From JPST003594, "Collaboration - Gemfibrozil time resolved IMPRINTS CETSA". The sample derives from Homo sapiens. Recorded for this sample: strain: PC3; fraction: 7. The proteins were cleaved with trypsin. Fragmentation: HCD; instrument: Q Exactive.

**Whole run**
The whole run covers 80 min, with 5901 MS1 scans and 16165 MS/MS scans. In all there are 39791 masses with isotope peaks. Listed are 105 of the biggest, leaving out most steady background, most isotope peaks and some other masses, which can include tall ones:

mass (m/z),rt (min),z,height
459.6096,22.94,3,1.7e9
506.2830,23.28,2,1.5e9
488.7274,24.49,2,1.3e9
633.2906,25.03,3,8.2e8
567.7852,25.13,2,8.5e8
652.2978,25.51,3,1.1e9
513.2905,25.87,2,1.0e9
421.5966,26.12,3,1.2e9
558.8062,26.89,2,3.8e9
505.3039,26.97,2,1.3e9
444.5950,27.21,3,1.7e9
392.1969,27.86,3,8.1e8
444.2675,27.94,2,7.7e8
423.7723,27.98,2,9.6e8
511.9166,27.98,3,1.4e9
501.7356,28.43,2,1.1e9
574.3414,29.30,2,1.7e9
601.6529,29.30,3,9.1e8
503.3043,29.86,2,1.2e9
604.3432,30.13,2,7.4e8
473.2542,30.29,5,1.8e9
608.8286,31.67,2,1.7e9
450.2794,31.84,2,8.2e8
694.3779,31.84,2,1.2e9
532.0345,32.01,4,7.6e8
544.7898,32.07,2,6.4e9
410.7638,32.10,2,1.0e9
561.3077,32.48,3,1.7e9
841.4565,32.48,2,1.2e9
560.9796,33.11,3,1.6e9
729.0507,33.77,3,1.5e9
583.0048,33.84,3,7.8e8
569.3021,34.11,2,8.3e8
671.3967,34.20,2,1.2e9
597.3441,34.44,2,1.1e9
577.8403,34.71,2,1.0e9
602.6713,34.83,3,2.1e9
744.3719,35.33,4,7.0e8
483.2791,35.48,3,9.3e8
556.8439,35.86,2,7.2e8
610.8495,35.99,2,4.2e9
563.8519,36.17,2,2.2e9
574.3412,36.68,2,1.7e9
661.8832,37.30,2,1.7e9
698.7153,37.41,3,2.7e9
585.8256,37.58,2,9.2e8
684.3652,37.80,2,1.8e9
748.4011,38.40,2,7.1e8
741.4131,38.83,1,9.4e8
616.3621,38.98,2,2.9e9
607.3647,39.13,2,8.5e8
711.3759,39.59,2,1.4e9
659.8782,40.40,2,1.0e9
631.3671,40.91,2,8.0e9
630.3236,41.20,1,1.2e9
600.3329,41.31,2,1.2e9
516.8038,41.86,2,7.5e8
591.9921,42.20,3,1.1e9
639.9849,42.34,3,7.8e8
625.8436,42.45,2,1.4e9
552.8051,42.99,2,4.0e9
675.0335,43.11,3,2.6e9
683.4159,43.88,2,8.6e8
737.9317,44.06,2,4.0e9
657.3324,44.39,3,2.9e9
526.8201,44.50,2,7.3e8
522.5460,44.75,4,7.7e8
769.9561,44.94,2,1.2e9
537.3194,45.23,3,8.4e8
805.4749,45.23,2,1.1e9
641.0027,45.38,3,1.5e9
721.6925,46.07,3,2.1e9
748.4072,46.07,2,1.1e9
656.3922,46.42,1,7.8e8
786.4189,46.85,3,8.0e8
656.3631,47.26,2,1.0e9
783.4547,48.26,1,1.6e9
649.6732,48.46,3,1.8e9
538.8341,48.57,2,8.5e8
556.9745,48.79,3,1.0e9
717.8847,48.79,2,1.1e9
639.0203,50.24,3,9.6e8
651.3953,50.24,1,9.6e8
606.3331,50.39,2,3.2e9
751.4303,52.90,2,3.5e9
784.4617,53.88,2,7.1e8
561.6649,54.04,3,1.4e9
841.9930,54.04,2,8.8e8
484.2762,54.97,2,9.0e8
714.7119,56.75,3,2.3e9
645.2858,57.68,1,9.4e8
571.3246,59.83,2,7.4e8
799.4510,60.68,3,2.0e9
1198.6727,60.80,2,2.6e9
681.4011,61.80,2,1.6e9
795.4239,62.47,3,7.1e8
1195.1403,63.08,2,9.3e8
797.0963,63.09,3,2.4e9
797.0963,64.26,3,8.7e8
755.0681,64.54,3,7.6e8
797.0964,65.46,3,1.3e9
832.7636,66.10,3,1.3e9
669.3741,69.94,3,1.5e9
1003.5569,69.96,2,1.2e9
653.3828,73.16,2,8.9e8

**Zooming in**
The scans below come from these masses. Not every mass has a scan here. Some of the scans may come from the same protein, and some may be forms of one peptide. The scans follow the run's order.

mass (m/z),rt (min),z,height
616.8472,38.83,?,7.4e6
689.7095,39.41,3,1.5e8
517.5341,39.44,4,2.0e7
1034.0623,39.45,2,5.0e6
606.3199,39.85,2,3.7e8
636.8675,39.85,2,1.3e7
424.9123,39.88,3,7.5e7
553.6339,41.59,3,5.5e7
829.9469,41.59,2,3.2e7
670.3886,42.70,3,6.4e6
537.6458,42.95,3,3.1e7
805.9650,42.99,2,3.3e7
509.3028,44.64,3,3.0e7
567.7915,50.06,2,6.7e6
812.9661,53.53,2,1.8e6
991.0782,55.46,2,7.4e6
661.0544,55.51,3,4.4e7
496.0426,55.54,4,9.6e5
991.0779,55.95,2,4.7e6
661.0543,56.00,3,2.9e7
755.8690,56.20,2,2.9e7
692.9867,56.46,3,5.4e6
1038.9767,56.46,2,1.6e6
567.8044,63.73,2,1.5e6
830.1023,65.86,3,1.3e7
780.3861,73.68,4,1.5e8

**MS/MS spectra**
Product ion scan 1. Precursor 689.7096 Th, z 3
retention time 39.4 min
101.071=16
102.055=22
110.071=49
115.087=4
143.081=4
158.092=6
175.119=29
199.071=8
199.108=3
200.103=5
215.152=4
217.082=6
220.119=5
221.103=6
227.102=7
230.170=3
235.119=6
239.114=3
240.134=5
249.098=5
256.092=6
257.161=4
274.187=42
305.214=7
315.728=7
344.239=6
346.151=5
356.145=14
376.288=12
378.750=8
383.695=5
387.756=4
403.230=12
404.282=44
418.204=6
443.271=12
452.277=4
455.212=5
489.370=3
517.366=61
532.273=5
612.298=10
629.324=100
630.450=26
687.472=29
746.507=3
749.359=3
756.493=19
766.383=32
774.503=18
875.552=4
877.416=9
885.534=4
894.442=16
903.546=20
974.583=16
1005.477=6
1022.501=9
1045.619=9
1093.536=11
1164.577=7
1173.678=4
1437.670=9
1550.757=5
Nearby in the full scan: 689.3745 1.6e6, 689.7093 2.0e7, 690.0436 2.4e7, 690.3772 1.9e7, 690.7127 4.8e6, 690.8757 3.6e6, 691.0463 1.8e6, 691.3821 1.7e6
Candidate peptides:
  (tmtpro)-VILGSEAAQQHPEEVR: 99%
Source protein: Dipeptidyl peptidase 3 (DPP3, Q9NY33)
Ion assignments:
immonium Q 101.071
immonium E 102.055
immonium H 110.071
AA-CO internal 115.087
AA internal 143.081
y1-NH3 158.092
y1 175.119
SE-H2O internal 199.071
PE-CO internal 199.108
AQ internal 200.103
SE internal 217.082
PE internal 227.102
HP internal 235.119
y2-NH3 257.161
y2 274.187
whole tag 305.214
PEE internal 356.145
a1 376.288
y6++ 383.695
y3 403.230
b1 404.282
PEEV internal 455.212
a2 489.370
b2 517.366
y4 532.273
y5-NH3 612.298
y5 629.324
b3 630.450
b4 687.472
a5 746.507
y6-NH3 749.359
b5-H2O 756.493
y6 766.383
b5 774.503
a6 875.552
y7-NH3 877.416
b6-H2O 885.534
y7 894.442
b6 903.546
b7 974.583
y8-NH3 1005.477
y8 1022.501
b8 1045.619
y9 1093.536
y10 1164.577
b9 1173.678
y13 1437.670
y14 1550.757

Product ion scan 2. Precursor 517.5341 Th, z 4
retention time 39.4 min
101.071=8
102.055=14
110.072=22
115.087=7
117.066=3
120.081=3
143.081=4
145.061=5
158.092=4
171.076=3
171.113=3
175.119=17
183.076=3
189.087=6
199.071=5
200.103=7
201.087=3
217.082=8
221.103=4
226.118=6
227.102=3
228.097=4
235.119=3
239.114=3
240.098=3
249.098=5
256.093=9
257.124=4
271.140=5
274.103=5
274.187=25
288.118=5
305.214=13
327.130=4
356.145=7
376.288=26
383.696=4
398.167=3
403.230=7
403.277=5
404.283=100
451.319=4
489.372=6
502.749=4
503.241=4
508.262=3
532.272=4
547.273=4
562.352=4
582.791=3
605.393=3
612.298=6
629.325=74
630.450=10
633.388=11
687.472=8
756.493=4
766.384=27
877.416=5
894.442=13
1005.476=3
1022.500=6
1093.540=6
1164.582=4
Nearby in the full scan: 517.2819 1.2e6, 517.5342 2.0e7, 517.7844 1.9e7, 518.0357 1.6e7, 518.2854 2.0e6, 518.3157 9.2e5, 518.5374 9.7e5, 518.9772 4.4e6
The same neutral mass as scan 1, in a different charge state and at about the same time. Recurring here: that scan's y4, y5, y6, y6++, y7, y8, y9 and y10.
Candidate peptides:
  (tmtpro)-VILGSEAAQQHPEEVR: 99%
Source protein: Dipeptidyl peptidase 3 (DPP3, Q9NY33)
Ion assignments:
immonium Q 101.071
immonium E 102.055
immonium H 110.072
AA-CO internal 115.087
GS-CO internal 117.066
AA internal 143.081
GS internal 145.061
y1-NH3 158.092
LG internal 171.113
y1 175.119
EA-H2O internal 183.076
SE-CO internal 189.087
SE-H2O internal 199.071
AQ internal 200.103
EA internal 201.087
SE internal 217.082
PE internal 227.102
HP internal 235.119
GSE-H2O internal 256.093
QQ internal 257.124
AAQ internal 271.140
GSE internal 274.103
y2 274.187
SEA internal 288.118
whole tag 305.214
PEE internal 356.145
a1 376.288
y6++ 383.696
y3 403.230
b1 404.283
a2 489.372
y8-H2O++ 502.749
y8-NH3++ 503.241
y4 532.272
y9++ 547.273
y10++ 582.791
y5-NH3 612.298
y5 629.325
b3 630.450
b4 687.472
b5-H2O 756.493
y6 766.384
y7-NH3 877.416
y7 894.442
y8-NH3 1005.476
y8 1022.500
y9 1093.540
y10 1164.582

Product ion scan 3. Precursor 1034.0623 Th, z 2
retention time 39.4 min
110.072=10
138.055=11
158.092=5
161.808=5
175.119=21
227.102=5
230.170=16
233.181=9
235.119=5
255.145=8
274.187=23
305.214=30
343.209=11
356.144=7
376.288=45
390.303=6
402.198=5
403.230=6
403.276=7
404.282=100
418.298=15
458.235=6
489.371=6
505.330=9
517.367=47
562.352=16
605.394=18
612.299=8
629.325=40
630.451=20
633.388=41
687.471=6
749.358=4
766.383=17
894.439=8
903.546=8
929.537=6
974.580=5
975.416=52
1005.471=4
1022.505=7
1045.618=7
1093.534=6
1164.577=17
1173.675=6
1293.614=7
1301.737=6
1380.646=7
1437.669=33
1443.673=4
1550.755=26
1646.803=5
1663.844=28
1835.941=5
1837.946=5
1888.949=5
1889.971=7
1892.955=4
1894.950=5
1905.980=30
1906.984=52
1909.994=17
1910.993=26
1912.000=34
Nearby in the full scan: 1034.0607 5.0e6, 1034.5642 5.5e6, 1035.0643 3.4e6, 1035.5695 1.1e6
The same neutral mass as scan 2, in a different charge state and at about the same time. The peaks in common include scan 2's y2, y3, y5, y6, y7, y8, y9 and y10.
Candidate peptides:
  (tmtpro)-VILGSEAAQQHPEEVR: 99%
Source protein: Dipeptidyl peptidase 3 (DPP3, Q9NY33)
Ion assignments:
immonium H 110.072
y1-NH3 158.092
y1 175.119
PE internal 227.102
HP internal 235.119
y2 274.187
whole tag 305.214
PEE internal 356.144
a1 376.288
y3 403.230
b1 404.282
a2 489.371
b2 517.367
y5-NH3 612.299
y5 629.325
b3 630.451
b4 687.471
y6-NH3 749.358
y6 766.383
y7 894.439
b6 903.546
b7 974.580
y8-NH3 1005.471
y8 1022.505
b8 1045.618
y9 1093.534
y10 1164.577
b9 1173.675
y11 1293.614
b10 1301.737
y12 1380.646
y13 1437.669
y14 1550.755
y15-NH3 1646.803
y15 1663.844

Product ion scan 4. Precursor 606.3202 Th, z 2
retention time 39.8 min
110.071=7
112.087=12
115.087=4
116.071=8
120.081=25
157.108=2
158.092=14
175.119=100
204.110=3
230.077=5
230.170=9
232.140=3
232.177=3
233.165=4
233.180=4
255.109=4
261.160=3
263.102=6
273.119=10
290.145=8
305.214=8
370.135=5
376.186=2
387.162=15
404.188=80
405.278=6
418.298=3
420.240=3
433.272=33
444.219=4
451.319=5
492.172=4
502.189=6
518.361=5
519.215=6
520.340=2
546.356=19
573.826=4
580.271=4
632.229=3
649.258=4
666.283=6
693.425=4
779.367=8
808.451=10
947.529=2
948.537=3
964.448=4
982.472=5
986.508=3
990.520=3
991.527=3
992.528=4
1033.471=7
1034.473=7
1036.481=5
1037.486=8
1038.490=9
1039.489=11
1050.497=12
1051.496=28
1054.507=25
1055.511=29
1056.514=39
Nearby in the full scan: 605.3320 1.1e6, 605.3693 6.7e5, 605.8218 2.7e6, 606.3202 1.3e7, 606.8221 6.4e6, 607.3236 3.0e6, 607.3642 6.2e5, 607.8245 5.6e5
Candidate peptides:
  (tmtpro)-QLFDNDR: 99%
Source protein: Nuclear transport factor 2 (NUTF2, P61970)
Ion assignments:
immonium R-NH3 112.087
immonium F 120.081
y1-H2O 157.108
y1-NH3 158.092
y1 175.119
DN internal 230.077
LF-CO internal 233.165
LF internal 261.160
FD internal 263.102
y2-NH3 273.119
y2 290.145
whole tag 305.214
LFD internal 376.186
y3-NH3 387.162
y3 404.188
a1 405.278
b1 433.272
FDND internal 492.172
y4-NH3 502.189
a2 518.361
y4 519.215
b2 546.356
y5-NH3 649.258
y5 666.283
b3 693.425
y6 779.367
b4 808.451

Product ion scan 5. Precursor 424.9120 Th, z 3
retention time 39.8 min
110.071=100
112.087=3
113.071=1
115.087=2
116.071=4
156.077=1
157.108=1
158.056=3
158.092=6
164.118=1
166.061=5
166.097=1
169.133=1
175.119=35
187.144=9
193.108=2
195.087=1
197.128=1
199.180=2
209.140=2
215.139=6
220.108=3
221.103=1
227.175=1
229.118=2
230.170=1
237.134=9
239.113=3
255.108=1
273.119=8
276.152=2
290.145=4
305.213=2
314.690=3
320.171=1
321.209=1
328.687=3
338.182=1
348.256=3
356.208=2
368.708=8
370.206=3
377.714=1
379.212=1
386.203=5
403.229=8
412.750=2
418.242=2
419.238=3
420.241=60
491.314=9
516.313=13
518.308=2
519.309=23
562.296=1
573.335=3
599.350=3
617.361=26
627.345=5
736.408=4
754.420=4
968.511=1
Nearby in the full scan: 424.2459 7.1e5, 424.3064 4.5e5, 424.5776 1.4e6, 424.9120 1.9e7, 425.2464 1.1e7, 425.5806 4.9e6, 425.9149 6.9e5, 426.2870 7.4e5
Candidate peptides:
  (tmtpro)-DVHTLLDR: 99%
Source protein: Exosome complex component RRP41 (EXOSC4, Q9NPD3)
Ion assignments:
immonium H 110.071
immonium R-NH3 112.087
y1-H2O 157.108
y1-NH3 158.092
y1 175.119
TL-CO internal 187.144
TL-H2O internal 197.128
LL-CO internal 199.180
VH-CO internal 209.140
TL internal 215.139
HT-H2O internal 221.103
LL internal 227.175
LD internal 229.118
VH internal 237.134
HT internal 239.113
y2-NH3 273.119
y2 290.145
whole tag 305.213
VHT-H2O internal 320.171
b3++ 328.687
VHT internal 338.182
y6-H2O++ 368.708
b4-H2O++ 370.206
y6++ 377.714
b4++ 379.212
y3-NH3 386.203
y3 403.229
y7-H2O++ 418.242
parent-NH3+++ 419.238
b1 420.241
a2 491.314
y4 516.313
b2 519.309
y5-H2O 599.350
y5 617.361
y6-H2O 736.408
y6 754.420

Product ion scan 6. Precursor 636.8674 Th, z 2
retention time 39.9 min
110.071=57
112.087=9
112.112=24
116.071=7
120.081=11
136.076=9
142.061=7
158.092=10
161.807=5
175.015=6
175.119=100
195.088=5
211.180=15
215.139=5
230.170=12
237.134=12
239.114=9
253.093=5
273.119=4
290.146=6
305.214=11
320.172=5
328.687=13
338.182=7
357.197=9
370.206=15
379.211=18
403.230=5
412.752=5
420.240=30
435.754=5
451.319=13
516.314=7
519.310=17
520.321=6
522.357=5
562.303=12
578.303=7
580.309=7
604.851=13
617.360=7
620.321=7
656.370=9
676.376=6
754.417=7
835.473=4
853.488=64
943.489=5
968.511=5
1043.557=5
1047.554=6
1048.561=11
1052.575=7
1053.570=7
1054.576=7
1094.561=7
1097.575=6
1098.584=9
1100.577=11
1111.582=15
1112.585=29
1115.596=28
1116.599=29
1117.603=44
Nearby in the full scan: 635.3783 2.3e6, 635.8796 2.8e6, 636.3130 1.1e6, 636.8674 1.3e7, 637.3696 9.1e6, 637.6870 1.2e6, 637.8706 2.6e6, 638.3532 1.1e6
Same neutral mass as scan 5, in a different charge state and at about the same time. Shared peaks include that scan's b2, b4++, y1, y2, y3, y4, y5 and y6.
Candidate peptides:
  (tmtpro)-DVHTLLDR: 99%
Source protein: Exosome complex component RRP41 (EXOSC4, Q9NPD3)
Ion assignments:
immonium H 110.071
immonium R-NH3 112.087
y1-NH3 158.092
y1 175.119
TL internal 215.139
VH internal 237.134
HT internal 239.114
y2-NH3 273.119
y2 290.146
whole tag 305.214
VHT-H2O internal 320.172
VHT internal 338.182
b4-H2O++ 370.206
b4++ 379.211
y3 403.230
b1 420.240
b5++ 435.754
y4 516.314
b2 519.310
y5 617.360
b3 656.370
y6 754.417
y7-H2O 835.473
y7 853.488

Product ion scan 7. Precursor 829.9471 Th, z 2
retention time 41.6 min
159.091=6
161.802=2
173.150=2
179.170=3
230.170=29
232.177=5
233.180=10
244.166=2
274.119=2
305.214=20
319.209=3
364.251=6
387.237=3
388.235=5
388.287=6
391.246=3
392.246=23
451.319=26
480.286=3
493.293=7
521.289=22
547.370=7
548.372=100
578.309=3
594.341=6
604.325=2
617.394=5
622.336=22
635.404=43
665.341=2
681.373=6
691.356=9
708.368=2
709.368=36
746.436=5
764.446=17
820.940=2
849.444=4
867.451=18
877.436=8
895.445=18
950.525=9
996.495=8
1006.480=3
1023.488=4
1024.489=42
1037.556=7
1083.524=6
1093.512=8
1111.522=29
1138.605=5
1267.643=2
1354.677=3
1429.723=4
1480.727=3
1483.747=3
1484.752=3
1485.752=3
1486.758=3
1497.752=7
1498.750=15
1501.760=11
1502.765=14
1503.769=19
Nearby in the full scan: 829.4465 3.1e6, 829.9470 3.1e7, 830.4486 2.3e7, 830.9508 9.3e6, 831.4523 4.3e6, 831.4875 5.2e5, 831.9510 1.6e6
Candidate peptides:
  (tmtpro)-SETSWESPK(tmtpro): 99%
Source protein: Protein LYRIC (MTDH, Q86UE4)
Ion assignments:
immonium W 159.091
SW internal 274.119
whole tag 305.214
a1 364.251
b1 392.246
y1 451.319
a2 493.293
b2 521.289
y2 548.372
a3 594.341
b3-H2O 604.325
y3-H2O 617.394
b3 622.336
y3 635.404
a4 681.373
b4-H2O 691.356
b4 709.368
y4-H2O 746.436
y4 764.446
parent-H2O++ 820.940
a5 867.451
b5-H2O 877.436
b5 895.445
y5 950.525
a6 996.495
b6-H2O 1006.480
b6 1024.489
y6 1037.556
a7 1083.524
b7-H2O 1093.512
b7 1111.522
y7 1138.605
y8 1267.643

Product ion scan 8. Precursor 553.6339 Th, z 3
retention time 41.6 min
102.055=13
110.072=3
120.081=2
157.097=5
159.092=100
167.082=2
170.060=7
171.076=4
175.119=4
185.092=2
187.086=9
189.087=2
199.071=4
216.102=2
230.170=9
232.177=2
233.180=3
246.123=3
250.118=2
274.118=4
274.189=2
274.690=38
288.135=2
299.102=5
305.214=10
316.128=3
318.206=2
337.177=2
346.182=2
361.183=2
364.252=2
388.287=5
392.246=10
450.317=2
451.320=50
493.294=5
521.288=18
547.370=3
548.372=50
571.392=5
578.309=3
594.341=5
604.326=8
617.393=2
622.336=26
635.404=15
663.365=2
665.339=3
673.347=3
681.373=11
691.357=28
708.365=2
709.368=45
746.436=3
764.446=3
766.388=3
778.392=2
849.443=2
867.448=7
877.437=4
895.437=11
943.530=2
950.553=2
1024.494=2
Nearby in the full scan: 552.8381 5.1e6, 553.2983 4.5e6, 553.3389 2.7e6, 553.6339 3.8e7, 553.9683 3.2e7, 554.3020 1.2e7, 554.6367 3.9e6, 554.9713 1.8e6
The same neutral mass as scan 7, at another charge and at about the same time. Recurring here: that scan's b2, b3, b4, b6, y1, y2, y3 and y4.
Candidate peptides:
  (tmtpro)-SETSWESPK(tmtpro): 99%
Source protein: Protein LYRIC (MTDH, Q86UE4)
Ion assignments:
immonium E 102.055
SP-CO internal 157.097
immonium W 159.092
SP-H2O internal 167.082
TS-H2O internal 171.076
SP internal 185.092
TS internal 189.087
SW-CO internal 246.123
SW internal 274.118
y2++ 274.690
WE-CO internal 288.135
whole tag 305.214
WE internal 316.128
y3++ 318.206
a1 364.252
b1 392.246
y1 451.320
a2 493.294
b2 521.288
y2 548.372
a3 594.341
b3-H2O 604.326
y3-H2O 617.393
b3 622.336
y3 635.404
a4 681.373
b4-H2O 691.357
b4 709.368
y4-H2O 746.436
y4 764.446
b5-H2O 877.437
b6 1024.494

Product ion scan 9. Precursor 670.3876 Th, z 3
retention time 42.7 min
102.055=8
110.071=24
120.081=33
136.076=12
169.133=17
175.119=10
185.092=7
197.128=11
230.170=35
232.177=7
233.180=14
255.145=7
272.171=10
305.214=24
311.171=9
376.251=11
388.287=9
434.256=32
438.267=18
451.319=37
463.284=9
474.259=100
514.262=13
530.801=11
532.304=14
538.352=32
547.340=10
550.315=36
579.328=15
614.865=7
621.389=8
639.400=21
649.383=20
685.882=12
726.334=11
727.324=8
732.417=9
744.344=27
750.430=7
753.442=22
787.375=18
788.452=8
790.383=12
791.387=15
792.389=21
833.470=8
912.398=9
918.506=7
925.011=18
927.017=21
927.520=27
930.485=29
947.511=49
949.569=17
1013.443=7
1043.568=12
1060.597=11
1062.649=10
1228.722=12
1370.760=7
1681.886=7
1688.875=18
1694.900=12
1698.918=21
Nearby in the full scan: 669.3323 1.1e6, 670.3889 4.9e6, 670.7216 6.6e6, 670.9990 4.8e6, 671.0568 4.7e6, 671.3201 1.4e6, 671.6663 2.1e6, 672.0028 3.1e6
Candidate peptides:
  (tmtpro)-EIREDLPVNTSK(tmtpro): 99%
Source protein: Protein LYRIC (MTDH, Q86UE4)
Ion assignments:
immonium E 102.055
PV-CO internal 169.133
PV internal 197.128
whole tag 305.214
PVN internal 311.171
b1 434.256
y1 451.319
b5++ 474.259
IRED internal 514.262
b6++ 530.801
y2 538.352
b2 547.340
b7++ 579.328
y3-H2O 621.389
y3 639.400
b9++ 685.882
y4 753.442
y11++ 788.452
b5-NH3 930.485
b5 947.511
y6 949.569
b6-NH3 1043.568
b6 1060.597
y7 1062.649
b9 1370.760

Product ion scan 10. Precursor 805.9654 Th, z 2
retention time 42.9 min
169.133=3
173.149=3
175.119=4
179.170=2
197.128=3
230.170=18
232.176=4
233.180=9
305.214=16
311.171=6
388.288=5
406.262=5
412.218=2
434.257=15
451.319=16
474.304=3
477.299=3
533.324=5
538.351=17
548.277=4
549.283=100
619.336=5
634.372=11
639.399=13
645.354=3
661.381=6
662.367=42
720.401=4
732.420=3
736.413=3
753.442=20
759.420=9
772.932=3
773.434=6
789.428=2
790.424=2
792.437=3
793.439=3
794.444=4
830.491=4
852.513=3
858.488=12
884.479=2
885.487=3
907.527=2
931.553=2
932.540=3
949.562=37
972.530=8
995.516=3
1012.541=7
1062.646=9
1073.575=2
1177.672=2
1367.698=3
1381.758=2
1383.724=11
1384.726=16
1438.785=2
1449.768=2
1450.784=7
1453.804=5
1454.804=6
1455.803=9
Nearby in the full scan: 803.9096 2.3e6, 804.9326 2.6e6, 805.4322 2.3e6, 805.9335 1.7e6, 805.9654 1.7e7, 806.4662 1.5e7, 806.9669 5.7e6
Compared with scan 9, this peptide measures about 398.22 Da lighter. Recurring here: scan 9's b1, y1, y2, y3, y4, y6 and y7. Shifted by that mass: scan 9's b5 to 549.283 (b2 here), b6 to 662.367 (b3 here), b9 to 972.530 (b6 here).
Candidate peptides:
  (tmtpro)-EDLPVNTSK(tmtpro): 99%
Source protein: Protein LYRIC (MTDH, Q86UE4)
Ion assignments:
PV-CO internal 169.133
PV internal 197.128
whole tag 305.214
PVN internal 311.171
a1 406.262
PVNT internal 412.218
b1 434.257
y1 451.319
y2 538.351
b2 549.283
a3 634.372
y3 639.399
b3 662.367
y4-NH3 736.413
y4 753.442
b4 759.420
a5 830.491
y5 852.513
b5 858.488
y6-H2O 931.553
y6-NH3 932.540
y6 949.562
b6 972.530
y7 1062.646
b7 1073.575
y8 1177.672

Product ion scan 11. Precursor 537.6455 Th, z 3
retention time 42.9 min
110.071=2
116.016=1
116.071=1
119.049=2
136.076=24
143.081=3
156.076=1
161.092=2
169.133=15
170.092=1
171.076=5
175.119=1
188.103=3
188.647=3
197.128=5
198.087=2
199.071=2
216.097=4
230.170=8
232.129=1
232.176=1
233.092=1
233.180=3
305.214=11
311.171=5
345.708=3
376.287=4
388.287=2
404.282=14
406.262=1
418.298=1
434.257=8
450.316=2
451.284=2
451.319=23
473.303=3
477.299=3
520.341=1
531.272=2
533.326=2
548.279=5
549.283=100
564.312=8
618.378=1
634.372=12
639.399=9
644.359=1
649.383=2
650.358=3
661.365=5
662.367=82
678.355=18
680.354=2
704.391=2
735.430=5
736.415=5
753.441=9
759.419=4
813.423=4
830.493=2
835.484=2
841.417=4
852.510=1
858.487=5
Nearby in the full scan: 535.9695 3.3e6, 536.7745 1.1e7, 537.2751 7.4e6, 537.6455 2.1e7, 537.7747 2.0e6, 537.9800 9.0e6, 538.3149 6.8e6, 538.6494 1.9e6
The same neutral mass as scan 10, in a different charge state and at about the same time. Recurring here: scan 10's b2, b3, b4, b5, y1, y3, y4 and y5.
Candidate peptides:
  (tmtpro)-EDLPVNTSK(tmtpro): 99%
Source protein: Protein LYRIC (MTDH, Q86UE4)
Ion assignments:
PV-CO internal 169.133
NT-CO internal 188.103
PV internal 197.128
NT-H2O internal 198.087
NT internal 216.097
whole tag 305.214
PVN internal 311.171
a1 406.262
b1 434.257
y1 451.319
y2-H2O 520.341
b2-H2O 531.272
b2 549.283
a3 634.372
y3 639.399
b3-H2O 644.359
b3 662.367
y4-H2O 735.430
y4-NH3 736.415
y4 753.441
b4 759.419
a5 830.493
y5-NH3 835.484
y5 852.510
b5 858.487

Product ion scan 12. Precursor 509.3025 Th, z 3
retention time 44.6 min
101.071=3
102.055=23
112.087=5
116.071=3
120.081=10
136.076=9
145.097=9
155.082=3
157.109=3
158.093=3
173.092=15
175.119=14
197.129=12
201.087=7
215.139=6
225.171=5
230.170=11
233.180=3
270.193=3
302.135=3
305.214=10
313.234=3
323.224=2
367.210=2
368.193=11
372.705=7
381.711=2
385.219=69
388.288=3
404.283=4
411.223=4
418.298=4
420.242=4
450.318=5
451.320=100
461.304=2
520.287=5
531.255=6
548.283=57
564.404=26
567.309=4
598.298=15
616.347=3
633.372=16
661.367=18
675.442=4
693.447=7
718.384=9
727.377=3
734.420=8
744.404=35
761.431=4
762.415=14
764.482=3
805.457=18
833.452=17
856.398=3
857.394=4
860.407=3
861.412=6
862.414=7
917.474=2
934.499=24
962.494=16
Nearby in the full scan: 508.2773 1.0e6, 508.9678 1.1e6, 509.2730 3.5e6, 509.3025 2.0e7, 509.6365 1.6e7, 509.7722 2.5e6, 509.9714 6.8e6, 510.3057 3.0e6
Candidate peptides:
  RLDYITAEIK(tmtpro): 99%
Source protein: Prefoldin subunit 6 (PFDN6, O15212)
Ion assignments:
immonium E 102.055
immonium R-NH3 112.087
immonium Y 136.076
TA-CO internal 145.097
TA-H2O internal 155.082
TA internal 173.092
IT-H2O internal 197.129
AE internal 201.087
IT internal 215.139
b2 270.193
TAE internal 302.135
whole tag 305.214
b3-H2O 367.210
b3-NH3 368.193
b6-H2O++ 372.705
b6++ 381.711
b3 385.219
y1 451.320
a4 520.287
b4-NH3 531.255
b4 548.283
y2 564.404
a5 633.372
b5 661.367
y3-H2O 675.442
y3 693.447
a6 734.420
b6-H2O 744.404
b6 762.415
y4 764.482
a7 805.457
b7 833.452
a8 934.499
b8 962.494

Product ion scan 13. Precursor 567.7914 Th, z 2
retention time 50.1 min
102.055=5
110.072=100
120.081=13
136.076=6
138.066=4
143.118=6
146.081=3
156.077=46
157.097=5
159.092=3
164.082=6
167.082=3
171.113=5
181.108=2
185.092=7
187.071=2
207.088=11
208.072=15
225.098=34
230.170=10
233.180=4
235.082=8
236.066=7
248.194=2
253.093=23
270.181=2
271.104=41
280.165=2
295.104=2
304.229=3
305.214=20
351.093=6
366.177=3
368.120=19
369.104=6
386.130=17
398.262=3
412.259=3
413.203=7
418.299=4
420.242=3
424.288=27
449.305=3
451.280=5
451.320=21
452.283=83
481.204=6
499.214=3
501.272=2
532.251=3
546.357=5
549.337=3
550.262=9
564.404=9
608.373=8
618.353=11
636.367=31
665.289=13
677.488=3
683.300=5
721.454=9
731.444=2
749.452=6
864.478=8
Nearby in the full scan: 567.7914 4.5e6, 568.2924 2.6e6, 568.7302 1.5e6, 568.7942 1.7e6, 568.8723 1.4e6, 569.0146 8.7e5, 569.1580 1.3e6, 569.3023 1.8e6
Candidate peptides:
  (tmtpro)-FPSIN(deam)HD: 99%
Source protein: CTP synthase 1 (CTPS1, P17812)
Ion assignments:
immonium H 110.072
immonium F 120.081
PS-CO internal 157.097
PS-H2O internal 167.082
PS internal 185.092
y2-H2O 253.093
y2 271.104
whole tag 305.214
IN(deam)H internal 366.177
y3-H2O 368.120
y3-NH3 369.104
y3 386.130
PSIN(deam) internal 413.203
a1 424.288
b1 452.283
y4-H2O 481.204
y4 499.214
b6++ 501.272
b2 549.337
PSIN(deam)H internal 550.262
a3 608.373
b3-H2O 618.353
b3 636.367
y6-H2O 665.289
y6 683.300
a4 721.454
b4-H2O 731.444
b4 749.452
b5 864.478

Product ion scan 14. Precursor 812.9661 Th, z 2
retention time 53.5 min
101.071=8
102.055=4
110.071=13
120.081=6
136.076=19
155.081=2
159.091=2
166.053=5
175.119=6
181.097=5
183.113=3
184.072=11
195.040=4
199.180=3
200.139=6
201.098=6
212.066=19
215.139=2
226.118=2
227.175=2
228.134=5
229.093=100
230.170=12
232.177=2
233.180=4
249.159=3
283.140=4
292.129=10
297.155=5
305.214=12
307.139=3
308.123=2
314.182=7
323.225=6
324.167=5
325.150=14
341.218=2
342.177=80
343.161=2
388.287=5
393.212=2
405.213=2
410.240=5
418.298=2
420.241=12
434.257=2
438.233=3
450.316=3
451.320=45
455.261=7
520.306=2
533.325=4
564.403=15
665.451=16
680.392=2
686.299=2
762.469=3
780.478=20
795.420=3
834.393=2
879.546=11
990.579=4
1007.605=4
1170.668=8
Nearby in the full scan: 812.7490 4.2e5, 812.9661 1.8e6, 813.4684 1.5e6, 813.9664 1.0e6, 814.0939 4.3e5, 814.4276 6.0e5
Candidate peptides:
  NNLIYQVDTLK(tmtpro): 99%
Source protein: Leucine-rich repeat flightless-interacting protein 2 (LRRFIP2, Q9Y608)
Ion assignments:
immonium Q 101.071
immonium Y 136.076
LI-CO internal 199.180
NL-CO internal 200.139
a2 201.098
b2-NH3 212.066
TL internal 215.139
LI internal 227.175
NL internal 228.134
b2 229.093
YQ internal 292.129
whole tag 305.214
a3 314.182
b3-H2O 324.167
b3-NH3 325.150
NLI internal 341.218
b3 342.177
QVD internal 343.161
IYQ internal 405.213
b4-NH3 438.233
y1 451.320
b4 455.261
y2 564.403
y3 665.451
y4-H2O 762.469
y4 780.478
y5 879.546
y6-NH3 990.579
y6 1007.605
y7 1170.668

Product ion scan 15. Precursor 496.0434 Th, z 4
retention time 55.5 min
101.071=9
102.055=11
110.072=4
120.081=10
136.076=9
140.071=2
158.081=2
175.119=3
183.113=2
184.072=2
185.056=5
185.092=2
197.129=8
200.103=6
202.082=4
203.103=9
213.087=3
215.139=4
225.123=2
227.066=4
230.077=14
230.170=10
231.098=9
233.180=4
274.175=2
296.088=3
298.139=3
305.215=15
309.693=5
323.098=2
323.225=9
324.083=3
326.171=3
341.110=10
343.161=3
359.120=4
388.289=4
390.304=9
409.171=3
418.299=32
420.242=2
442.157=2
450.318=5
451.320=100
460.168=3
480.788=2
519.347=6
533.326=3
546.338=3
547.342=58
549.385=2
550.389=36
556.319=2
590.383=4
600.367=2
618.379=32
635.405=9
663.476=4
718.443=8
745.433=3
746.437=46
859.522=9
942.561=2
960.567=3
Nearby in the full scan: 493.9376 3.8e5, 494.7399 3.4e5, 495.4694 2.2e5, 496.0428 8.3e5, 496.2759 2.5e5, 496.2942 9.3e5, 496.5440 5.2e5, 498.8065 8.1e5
Candidate peptides:
  (tmtpro)-LEAQLTENN(deam)IVK(tmtpro): 40%
  (tmtpro)-LEAQLTEN(deam)NIVK(tmtpro): 40%
  (tmtpro)-LEAQLTENNIVK(tmtpro) isolated at M+1: 10%
The extra dalton could be deamidation or an isotope peak.
Source protein: Prefoldin subunit 6 (PFDN6, O15212)
Ion assignments under the best match:
immonium Q 101.071
immonium E 102.055
LT-H2O internal 197.129
AQ internal 200.103
NN(deam)-CO internal 202.082
TE-CO internal 203.103
TE-H2O internal 213.087
LT internal 215.139
NN(deam) internal 230.077
TE internal 231.098
whole tag 305.215
ENN(deam)-H2O internal 341.110
NN(deam)I internal 343.161
ENN(deam) internal 359.120
a1 390.304
b1 418.299
y1 451.320
TENN(deam) internal 460.168
a2 519.347
b2 547.342
y2 550.389
a3 590.383
b3-H2O 600.367
b3 618.379
y3 663.476
a4 718.443
b4 746.437
b5 859.522
b6-H2O 942.561
b6 960.567

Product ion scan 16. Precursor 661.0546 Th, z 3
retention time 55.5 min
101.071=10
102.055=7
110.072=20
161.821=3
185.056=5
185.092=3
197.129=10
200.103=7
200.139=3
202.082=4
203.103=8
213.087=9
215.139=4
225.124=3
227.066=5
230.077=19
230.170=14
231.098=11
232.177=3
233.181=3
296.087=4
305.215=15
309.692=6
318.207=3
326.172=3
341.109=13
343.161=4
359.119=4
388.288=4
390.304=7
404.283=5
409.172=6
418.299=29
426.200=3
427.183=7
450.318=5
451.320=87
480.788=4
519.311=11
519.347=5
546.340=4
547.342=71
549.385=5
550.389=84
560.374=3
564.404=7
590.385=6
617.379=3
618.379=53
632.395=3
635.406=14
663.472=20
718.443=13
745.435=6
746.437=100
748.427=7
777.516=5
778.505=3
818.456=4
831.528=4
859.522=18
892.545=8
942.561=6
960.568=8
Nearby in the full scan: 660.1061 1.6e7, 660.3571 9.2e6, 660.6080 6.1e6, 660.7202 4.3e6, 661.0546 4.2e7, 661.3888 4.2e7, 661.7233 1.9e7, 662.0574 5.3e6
Candidate peptides:
  (tmtpro)-LEAQLTEN(deam)NIVK(tmtpro): 65%
  (tmtpro)-LEAQLTENN(deam)IVK(tmtpro): 35%
The fragments leave the site open.
Source protein: Prefoldin subunit 6 (PFDN6, O15212)
Ion assignments under the best match:
immonium Q 101.071
immonium E 102.055
LT-H2O internal 197.129
AQ internal 200.103
N(deam)N-CO internal 202.082
TE-CO internal 203.103
TE-H2O internal 213.087
LT internal 215.139
N(deam)N internal 230.077
TE internal 231.098
whole tag 305.215
EN(deam)N-H2O internal 341.109
N(deam)NI internal 343.161
EN(deam)N internal 359.119
a1 390.304
b1 418.299
y1 451.320
a2 519.347
b2 547.342
y2 550.389
a3 590.385
b3 618.379
y3 663.472
a4 718.443
b4 746.437
y4 777.516
a5 831.528
b5 859.522
y5 892.545
b6-H2O 942.561
b6 960.568

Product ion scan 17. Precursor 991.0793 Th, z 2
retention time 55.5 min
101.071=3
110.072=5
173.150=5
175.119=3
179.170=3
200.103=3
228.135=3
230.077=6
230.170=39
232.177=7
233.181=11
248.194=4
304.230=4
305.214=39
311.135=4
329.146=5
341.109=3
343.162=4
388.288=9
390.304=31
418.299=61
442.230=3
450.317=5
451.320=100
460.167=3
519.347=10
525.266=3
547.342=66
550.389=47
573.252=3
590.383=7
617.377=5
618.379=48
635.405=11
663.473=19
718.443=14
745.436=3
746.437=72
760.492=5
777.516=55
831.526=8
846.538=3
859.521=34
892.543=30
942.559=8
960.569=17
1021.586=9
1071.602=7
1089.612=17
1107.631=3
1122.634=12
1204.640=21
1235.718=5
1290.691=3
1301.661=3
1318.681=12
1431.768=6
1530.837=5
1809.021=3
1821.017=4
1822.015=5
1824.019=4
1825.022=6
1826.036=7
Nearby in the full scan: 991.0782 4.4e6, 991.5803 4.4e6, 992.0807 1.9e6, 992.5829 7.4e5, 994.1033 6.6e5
Candidate peptides:
  (tmtpro)-LEAQLTEN(deam)NIVK(tmtpro): 99%
Source protein: Prefoldin subunit 6 (PFDN6, O15212)
Ion assignments:
immonium Q 101.071
AQ internal 200.103
NI internal 228.135
N(deam)N internal 230.077
whole tag 305.214
EAQ-H2O internal 311.135
EAQ internal 329.146
N(deam)NI internal 343.162
a1 390.304
b1 418.299
EAQL internal 442.230
y1 451.320
TEN(deam)N internal 460.167
a2 519.347
b2 547.342
y2 550.389
a3 590.383
b3 618.379
y3 663.473
a4 718.443
b4 746.437
y4-NH3 760.492
y4 777.516
a5 831.526
b5 859.521
y5 892.543
b6-H2O 942.559
b6 960.569
y6 1021.586
b7-H2O 1071.602
b7 1089.612
y7 1122.634
b8 1204.640
y8 1235.718
a9 1290.691
b9-NH3 1301.661
b9 1318.681
b10 1431.768
b11 1530.837

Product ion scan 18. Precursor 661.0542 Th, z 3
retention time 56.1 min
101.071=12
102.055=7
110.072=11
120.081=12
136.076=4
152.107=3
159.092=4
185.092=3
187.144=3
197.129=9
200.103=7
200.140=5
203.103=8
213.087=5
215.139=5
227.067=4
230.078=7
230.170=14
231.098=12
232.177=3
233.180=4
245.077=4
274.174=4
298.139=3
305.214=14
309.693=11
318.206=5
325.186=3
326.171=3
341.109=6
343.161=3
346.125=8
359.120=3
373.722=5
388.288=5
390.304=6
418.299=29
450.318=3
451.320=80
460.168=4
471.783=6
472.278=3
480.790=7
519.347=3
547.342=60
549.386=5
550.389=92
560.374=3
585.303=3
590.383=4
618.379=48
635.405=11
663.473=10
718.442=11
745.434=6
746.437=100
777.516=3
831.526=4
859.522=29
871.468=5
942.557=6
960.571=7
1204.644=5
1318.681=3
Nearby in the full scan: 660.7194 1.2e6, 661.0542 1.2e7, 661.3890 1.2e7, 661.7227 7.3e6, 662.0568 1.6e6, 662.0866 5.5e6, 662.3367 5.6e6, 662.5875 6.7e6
Same neutral mass as scan 17, at another charge. Recurring here: that scan's b5, b6, b8, b9, y1, y2, y3 and y4.
Candidate peptides:
  (tmtpro)-LEAQLTEN(deam)NIVK(tmtpro): 95%
Source protein: Prefoldin subunit 6 (PFDN6, O15212)
Ion assignments:
immonium Q 101.071
immonium E 102.055
LT-CO internal 187.144
LT-H2O internal 197.129
AQ internal 200.103
TE-CO internal 203.103
TE-H2O internal 213.087
LT internal 215.139
EN(deam)-H2O internal 227.067
N(deam)N internal 230.078
TE internal 231.098
EN(deam) internal 245.077
whole tag 305.214
EN(deam)N-H2O internal 341.109
N(deam)NI internal 343.161
TEN(deam) internal 346.125
EN(deam)N internal 359.120
a1 390.304
b1 418.299
y1 451.320
TEN(deam)N internal 460.168
a2 519.347
b2 547.342
y2 550.389
a3 590.383
b3 618.379
y3 663.473
a4 718.442
b4 746.437
y4 777.516
a5 831.526
b5 859.522
b6-H2O 942.557
b6 960.571
b8 1204.644
b9 1318.681

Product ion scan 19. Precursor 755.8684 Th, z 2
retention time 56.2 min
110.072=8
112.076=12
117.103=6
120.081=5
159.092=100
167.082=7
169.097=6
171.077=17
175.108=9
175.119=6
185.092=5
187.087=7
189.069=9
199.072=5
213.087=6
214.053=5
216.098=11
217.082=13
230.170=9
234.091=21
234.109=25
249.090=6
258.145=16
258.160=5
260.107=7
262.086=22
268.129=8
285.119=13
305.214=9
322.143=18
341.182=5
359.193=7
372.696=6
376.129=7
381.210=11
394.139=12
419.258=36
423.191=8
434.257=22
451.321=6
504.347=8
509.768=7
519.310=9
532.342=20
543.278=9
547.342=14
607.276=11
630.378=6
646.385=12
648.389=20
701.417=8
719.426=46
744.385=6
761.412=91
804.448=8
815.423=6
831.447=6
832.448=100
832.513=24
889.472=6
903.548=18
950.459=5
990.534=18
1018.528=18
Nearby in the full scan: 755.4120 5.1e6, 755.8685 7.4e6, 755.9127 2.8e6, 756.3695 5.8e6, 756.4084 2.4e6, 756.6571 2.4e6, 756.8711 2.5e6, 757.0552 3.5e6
Candidate peptides:
  (tmtpro)-NINDAWVC(cam)TN: 99%
Source protein: Nuclear transport factor 2 (NUTF2, P61970)
Ion assignments:
immonium W 159.092
y2-H2O 216.098
y2-NH3 217.082
C(cam)T-CO internal 234.091
y2 234.109
VC(cam) internal 260.107
C(cam)T internal 262.086
whole tag 305.214
y3-H2O 376.129
y3 394.139
b1 419.258
a2 504.347
b2 532.342
b3 646.385
b4-NH3 744.385
b4 761.412
b5-NH3 815.423
b5 832.448
a6 990.534
b6 1018.528

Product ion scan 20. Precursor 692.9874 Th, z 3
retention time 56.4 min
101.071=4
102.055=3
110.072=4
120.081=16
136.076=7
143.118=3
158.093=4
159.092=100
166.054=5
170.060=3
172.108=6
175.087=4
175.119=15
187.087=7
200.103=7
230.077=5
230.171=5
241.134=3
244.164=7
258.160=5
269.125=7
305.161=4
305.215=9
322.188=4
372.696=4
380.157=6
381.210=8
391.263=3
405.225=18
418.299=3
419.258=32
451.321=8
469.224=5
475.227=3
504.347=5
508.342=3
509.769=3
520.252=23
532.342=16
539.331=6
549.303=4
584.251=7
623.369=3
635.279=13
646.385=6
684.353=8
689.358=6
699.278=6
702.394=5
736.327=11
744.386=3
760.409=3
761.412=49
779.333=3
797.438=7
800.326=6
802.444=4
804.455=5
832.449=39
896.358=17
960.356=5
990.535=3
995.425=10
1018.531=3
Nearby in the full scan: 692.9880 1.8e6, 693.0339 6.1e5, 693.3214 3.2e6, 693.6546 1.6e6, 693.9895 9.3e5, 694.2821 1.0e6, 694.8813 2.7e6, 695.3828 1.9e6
Relative to scan 19, this peptide measures about 566.22 Da heavier. Recurring here: that scan's b1, b2, b3, b4, b5 and b6. Shifted by that mass: that scan's y2 to 800.326 (y6 here), y3 to 960.356 (y7 here).
Candidate peptides:
  (tmtpro)-NINDAWVC(cam)TN(deam)DM(ox)FR: 99%
Source protein: Nuclear transport factor 2 (NUTF2, P61970)
Ion assignments:
immonium F 120.081
y1-NH3 158.093
immonium W 159.092
y1 175.119
ND internal 230.077
y2-NH3 305.161
whole tag 305.215
y2 322.188
a1 391.263
y3-CH4SO 405.225
b1 419.258
y3 469.224
a2 504.347
y4-CH4SO 520.252
b2 532.342
y4 584.251
y5-CH4SO 635.279
b3 646.385
y5 699.278
y6-CH4SO 736.327
b4-NH3 744.386
b4 761.412
y6 800.326
a5 804.455
b5 832.449
y7-CH4SO 896.358
y7 960.356
a6 990.535
y8-CH4SO 995.425
b6 1018.531

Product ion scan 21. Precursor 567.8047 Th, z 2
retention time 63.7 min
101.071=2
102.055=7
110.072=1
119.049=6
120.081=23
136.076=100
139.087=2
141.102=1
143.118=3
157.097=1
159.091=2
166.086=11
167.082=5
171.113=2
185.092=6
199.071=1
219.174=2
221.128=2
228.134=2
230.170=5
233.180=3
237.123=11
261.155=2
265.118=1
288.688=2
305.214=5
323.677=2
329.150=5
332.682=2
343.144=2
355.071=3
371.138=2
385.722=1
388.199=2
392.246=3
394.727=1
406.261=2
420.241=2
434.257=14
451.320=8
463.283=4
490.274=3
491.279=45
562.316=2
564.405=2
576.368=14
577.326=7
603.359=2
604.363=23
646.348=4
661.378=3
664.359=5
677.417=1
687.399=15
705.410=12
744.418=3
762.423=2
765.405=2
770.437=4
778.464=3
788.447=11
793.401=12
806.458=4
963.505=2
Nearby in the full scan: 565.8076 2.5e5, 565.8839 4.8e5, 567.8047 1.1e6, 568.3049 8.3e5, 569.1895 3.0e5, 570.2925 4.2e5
Candidate peptides:
  (tmtpro)-EGITTYF: 98%
Source protein: Dipeptidyl peptidase 3 (DPP3, Q9NY33)
Ion assignments:
immonium E 102.055
immonium F 120.081
immonium Y 136.076
GI-CO internal 143.118
y1 166.086
GI internal 171.113
TY-CO internal 237.123
TY internal 265.118
whole tag 305.214
y2 329.150
a1 406.261
b1 434.257
a2 463.283
b2 491.279
a3 576.368
b3 604.363
a4 677.417
b4-H2O 687.399
b4 705.410
a5 778.464
b5-H2O 788.447
b5 806.458

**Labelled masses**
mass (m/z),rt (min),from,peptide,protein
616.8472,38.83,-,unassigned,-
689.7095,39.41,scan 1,(tmtpro)-VILGSEAAQQHPEEVR,DPP3
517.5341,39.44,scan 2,(tmtpro)-VILGSEAAQQHPEEVR,DPP3
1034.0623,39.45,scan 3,(tmtpro)-VILGSEAAQQHPEEVR,DPP3
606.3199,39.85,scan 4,(tmtpro)-QLFDNDR,NUTF2
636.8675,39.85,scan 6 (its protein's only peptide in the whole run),(tmtpro)-DVHTLLDR,EXOSC4 (rests on one peptide)
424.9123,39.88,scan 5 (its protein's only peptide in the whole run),(tmtpro)-DVHTLLDR,EXOSC4 (rests on one peptide)
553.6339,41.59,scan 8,(tmtpro)-SETSWESPK(tmtpro),MTDH
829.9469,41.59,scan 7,(tmtpro)-SETSWESPK(tmtpro),MTDH
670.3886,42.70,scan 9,(tmtpro)-EIREDLPVNTSK(tmtpro),MTDH
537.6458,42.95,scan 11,(tmtpro)-EDLPVNTSK(tmtpro),MTDH
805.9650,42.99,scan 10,(tmtpro)-EDLPVNTSK(tmtpro),MTDH
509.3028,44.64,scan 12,RLDYITAEIK(tmtpro),PFDN6
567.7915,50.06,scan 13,(tmtpro)-FPSIN(deam)HD,CTPS1
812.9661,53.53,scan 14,NNLIYQVDTLK(tmtpro),LRRFIP2
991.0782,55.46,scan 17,(tmtpro)-LEAQLTEN(deam)NIVK(tmtpro),PFDN6
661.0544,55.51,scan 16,(tmtpro)-LEAQLTEN(deam)NIVK(tmtpro) (site uncertain),PFDN6
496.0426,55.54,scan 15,(tmtpro)-LEAQLTENN(deam)IVK(tmtpro) (uncertain),PFDN6
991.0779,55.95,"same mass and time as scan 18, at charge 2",(tmtpro)-LEAQLTEN(deam)NIVK(tmtpro),PFDN6
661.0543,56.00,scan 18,(tmtpro)-LEAQLTEN(deam)NIVK(tmtpro),PFDN6
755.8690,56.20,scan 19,(tmtpro)-NINDAWVC(cam)TN,NUTF2
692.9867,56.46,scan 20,(tmtpro)-NINDAWVC(cam)TN(deam)DM(ox)FR,NUTF2
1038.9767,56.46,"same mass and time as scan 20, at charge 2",(tmtpro)-NINDAWVC(cam)TN(deam)DM(ox)FR,NUTF2
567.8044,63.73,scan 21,(tmtpro)-EGITTYF,DPP3
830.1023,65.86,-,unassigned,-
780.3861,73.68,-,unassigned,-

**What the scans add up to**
- Scans 1, 2, 3 and 21: 2 peptides of Dipeptidyl peptidase 3 (DPP3, Q9NY33). These scans cover residues 126-141 and 166-172 of its 737 residues.
- Scans 4, 19 and 20: 3 peptides of Nuclear transport factor 2 (NUTF2, P61970). These scans cover residues 20-26 and 107-120 of its 127 residues.
- Scans 7, 8, 9, 10 and 11: 3 peptides of Protein LYRIC (MTDH, Q86UE4). These scans cover residues 468-479 and 562-570 of its 582 residues.
- Scans 12, 15, 16, 17 and 18: 2 peptides of Prefoldin subunit 6 (PFDN6, O15212). These scans cover residues 33-44 and 79-88 of its 129 residues.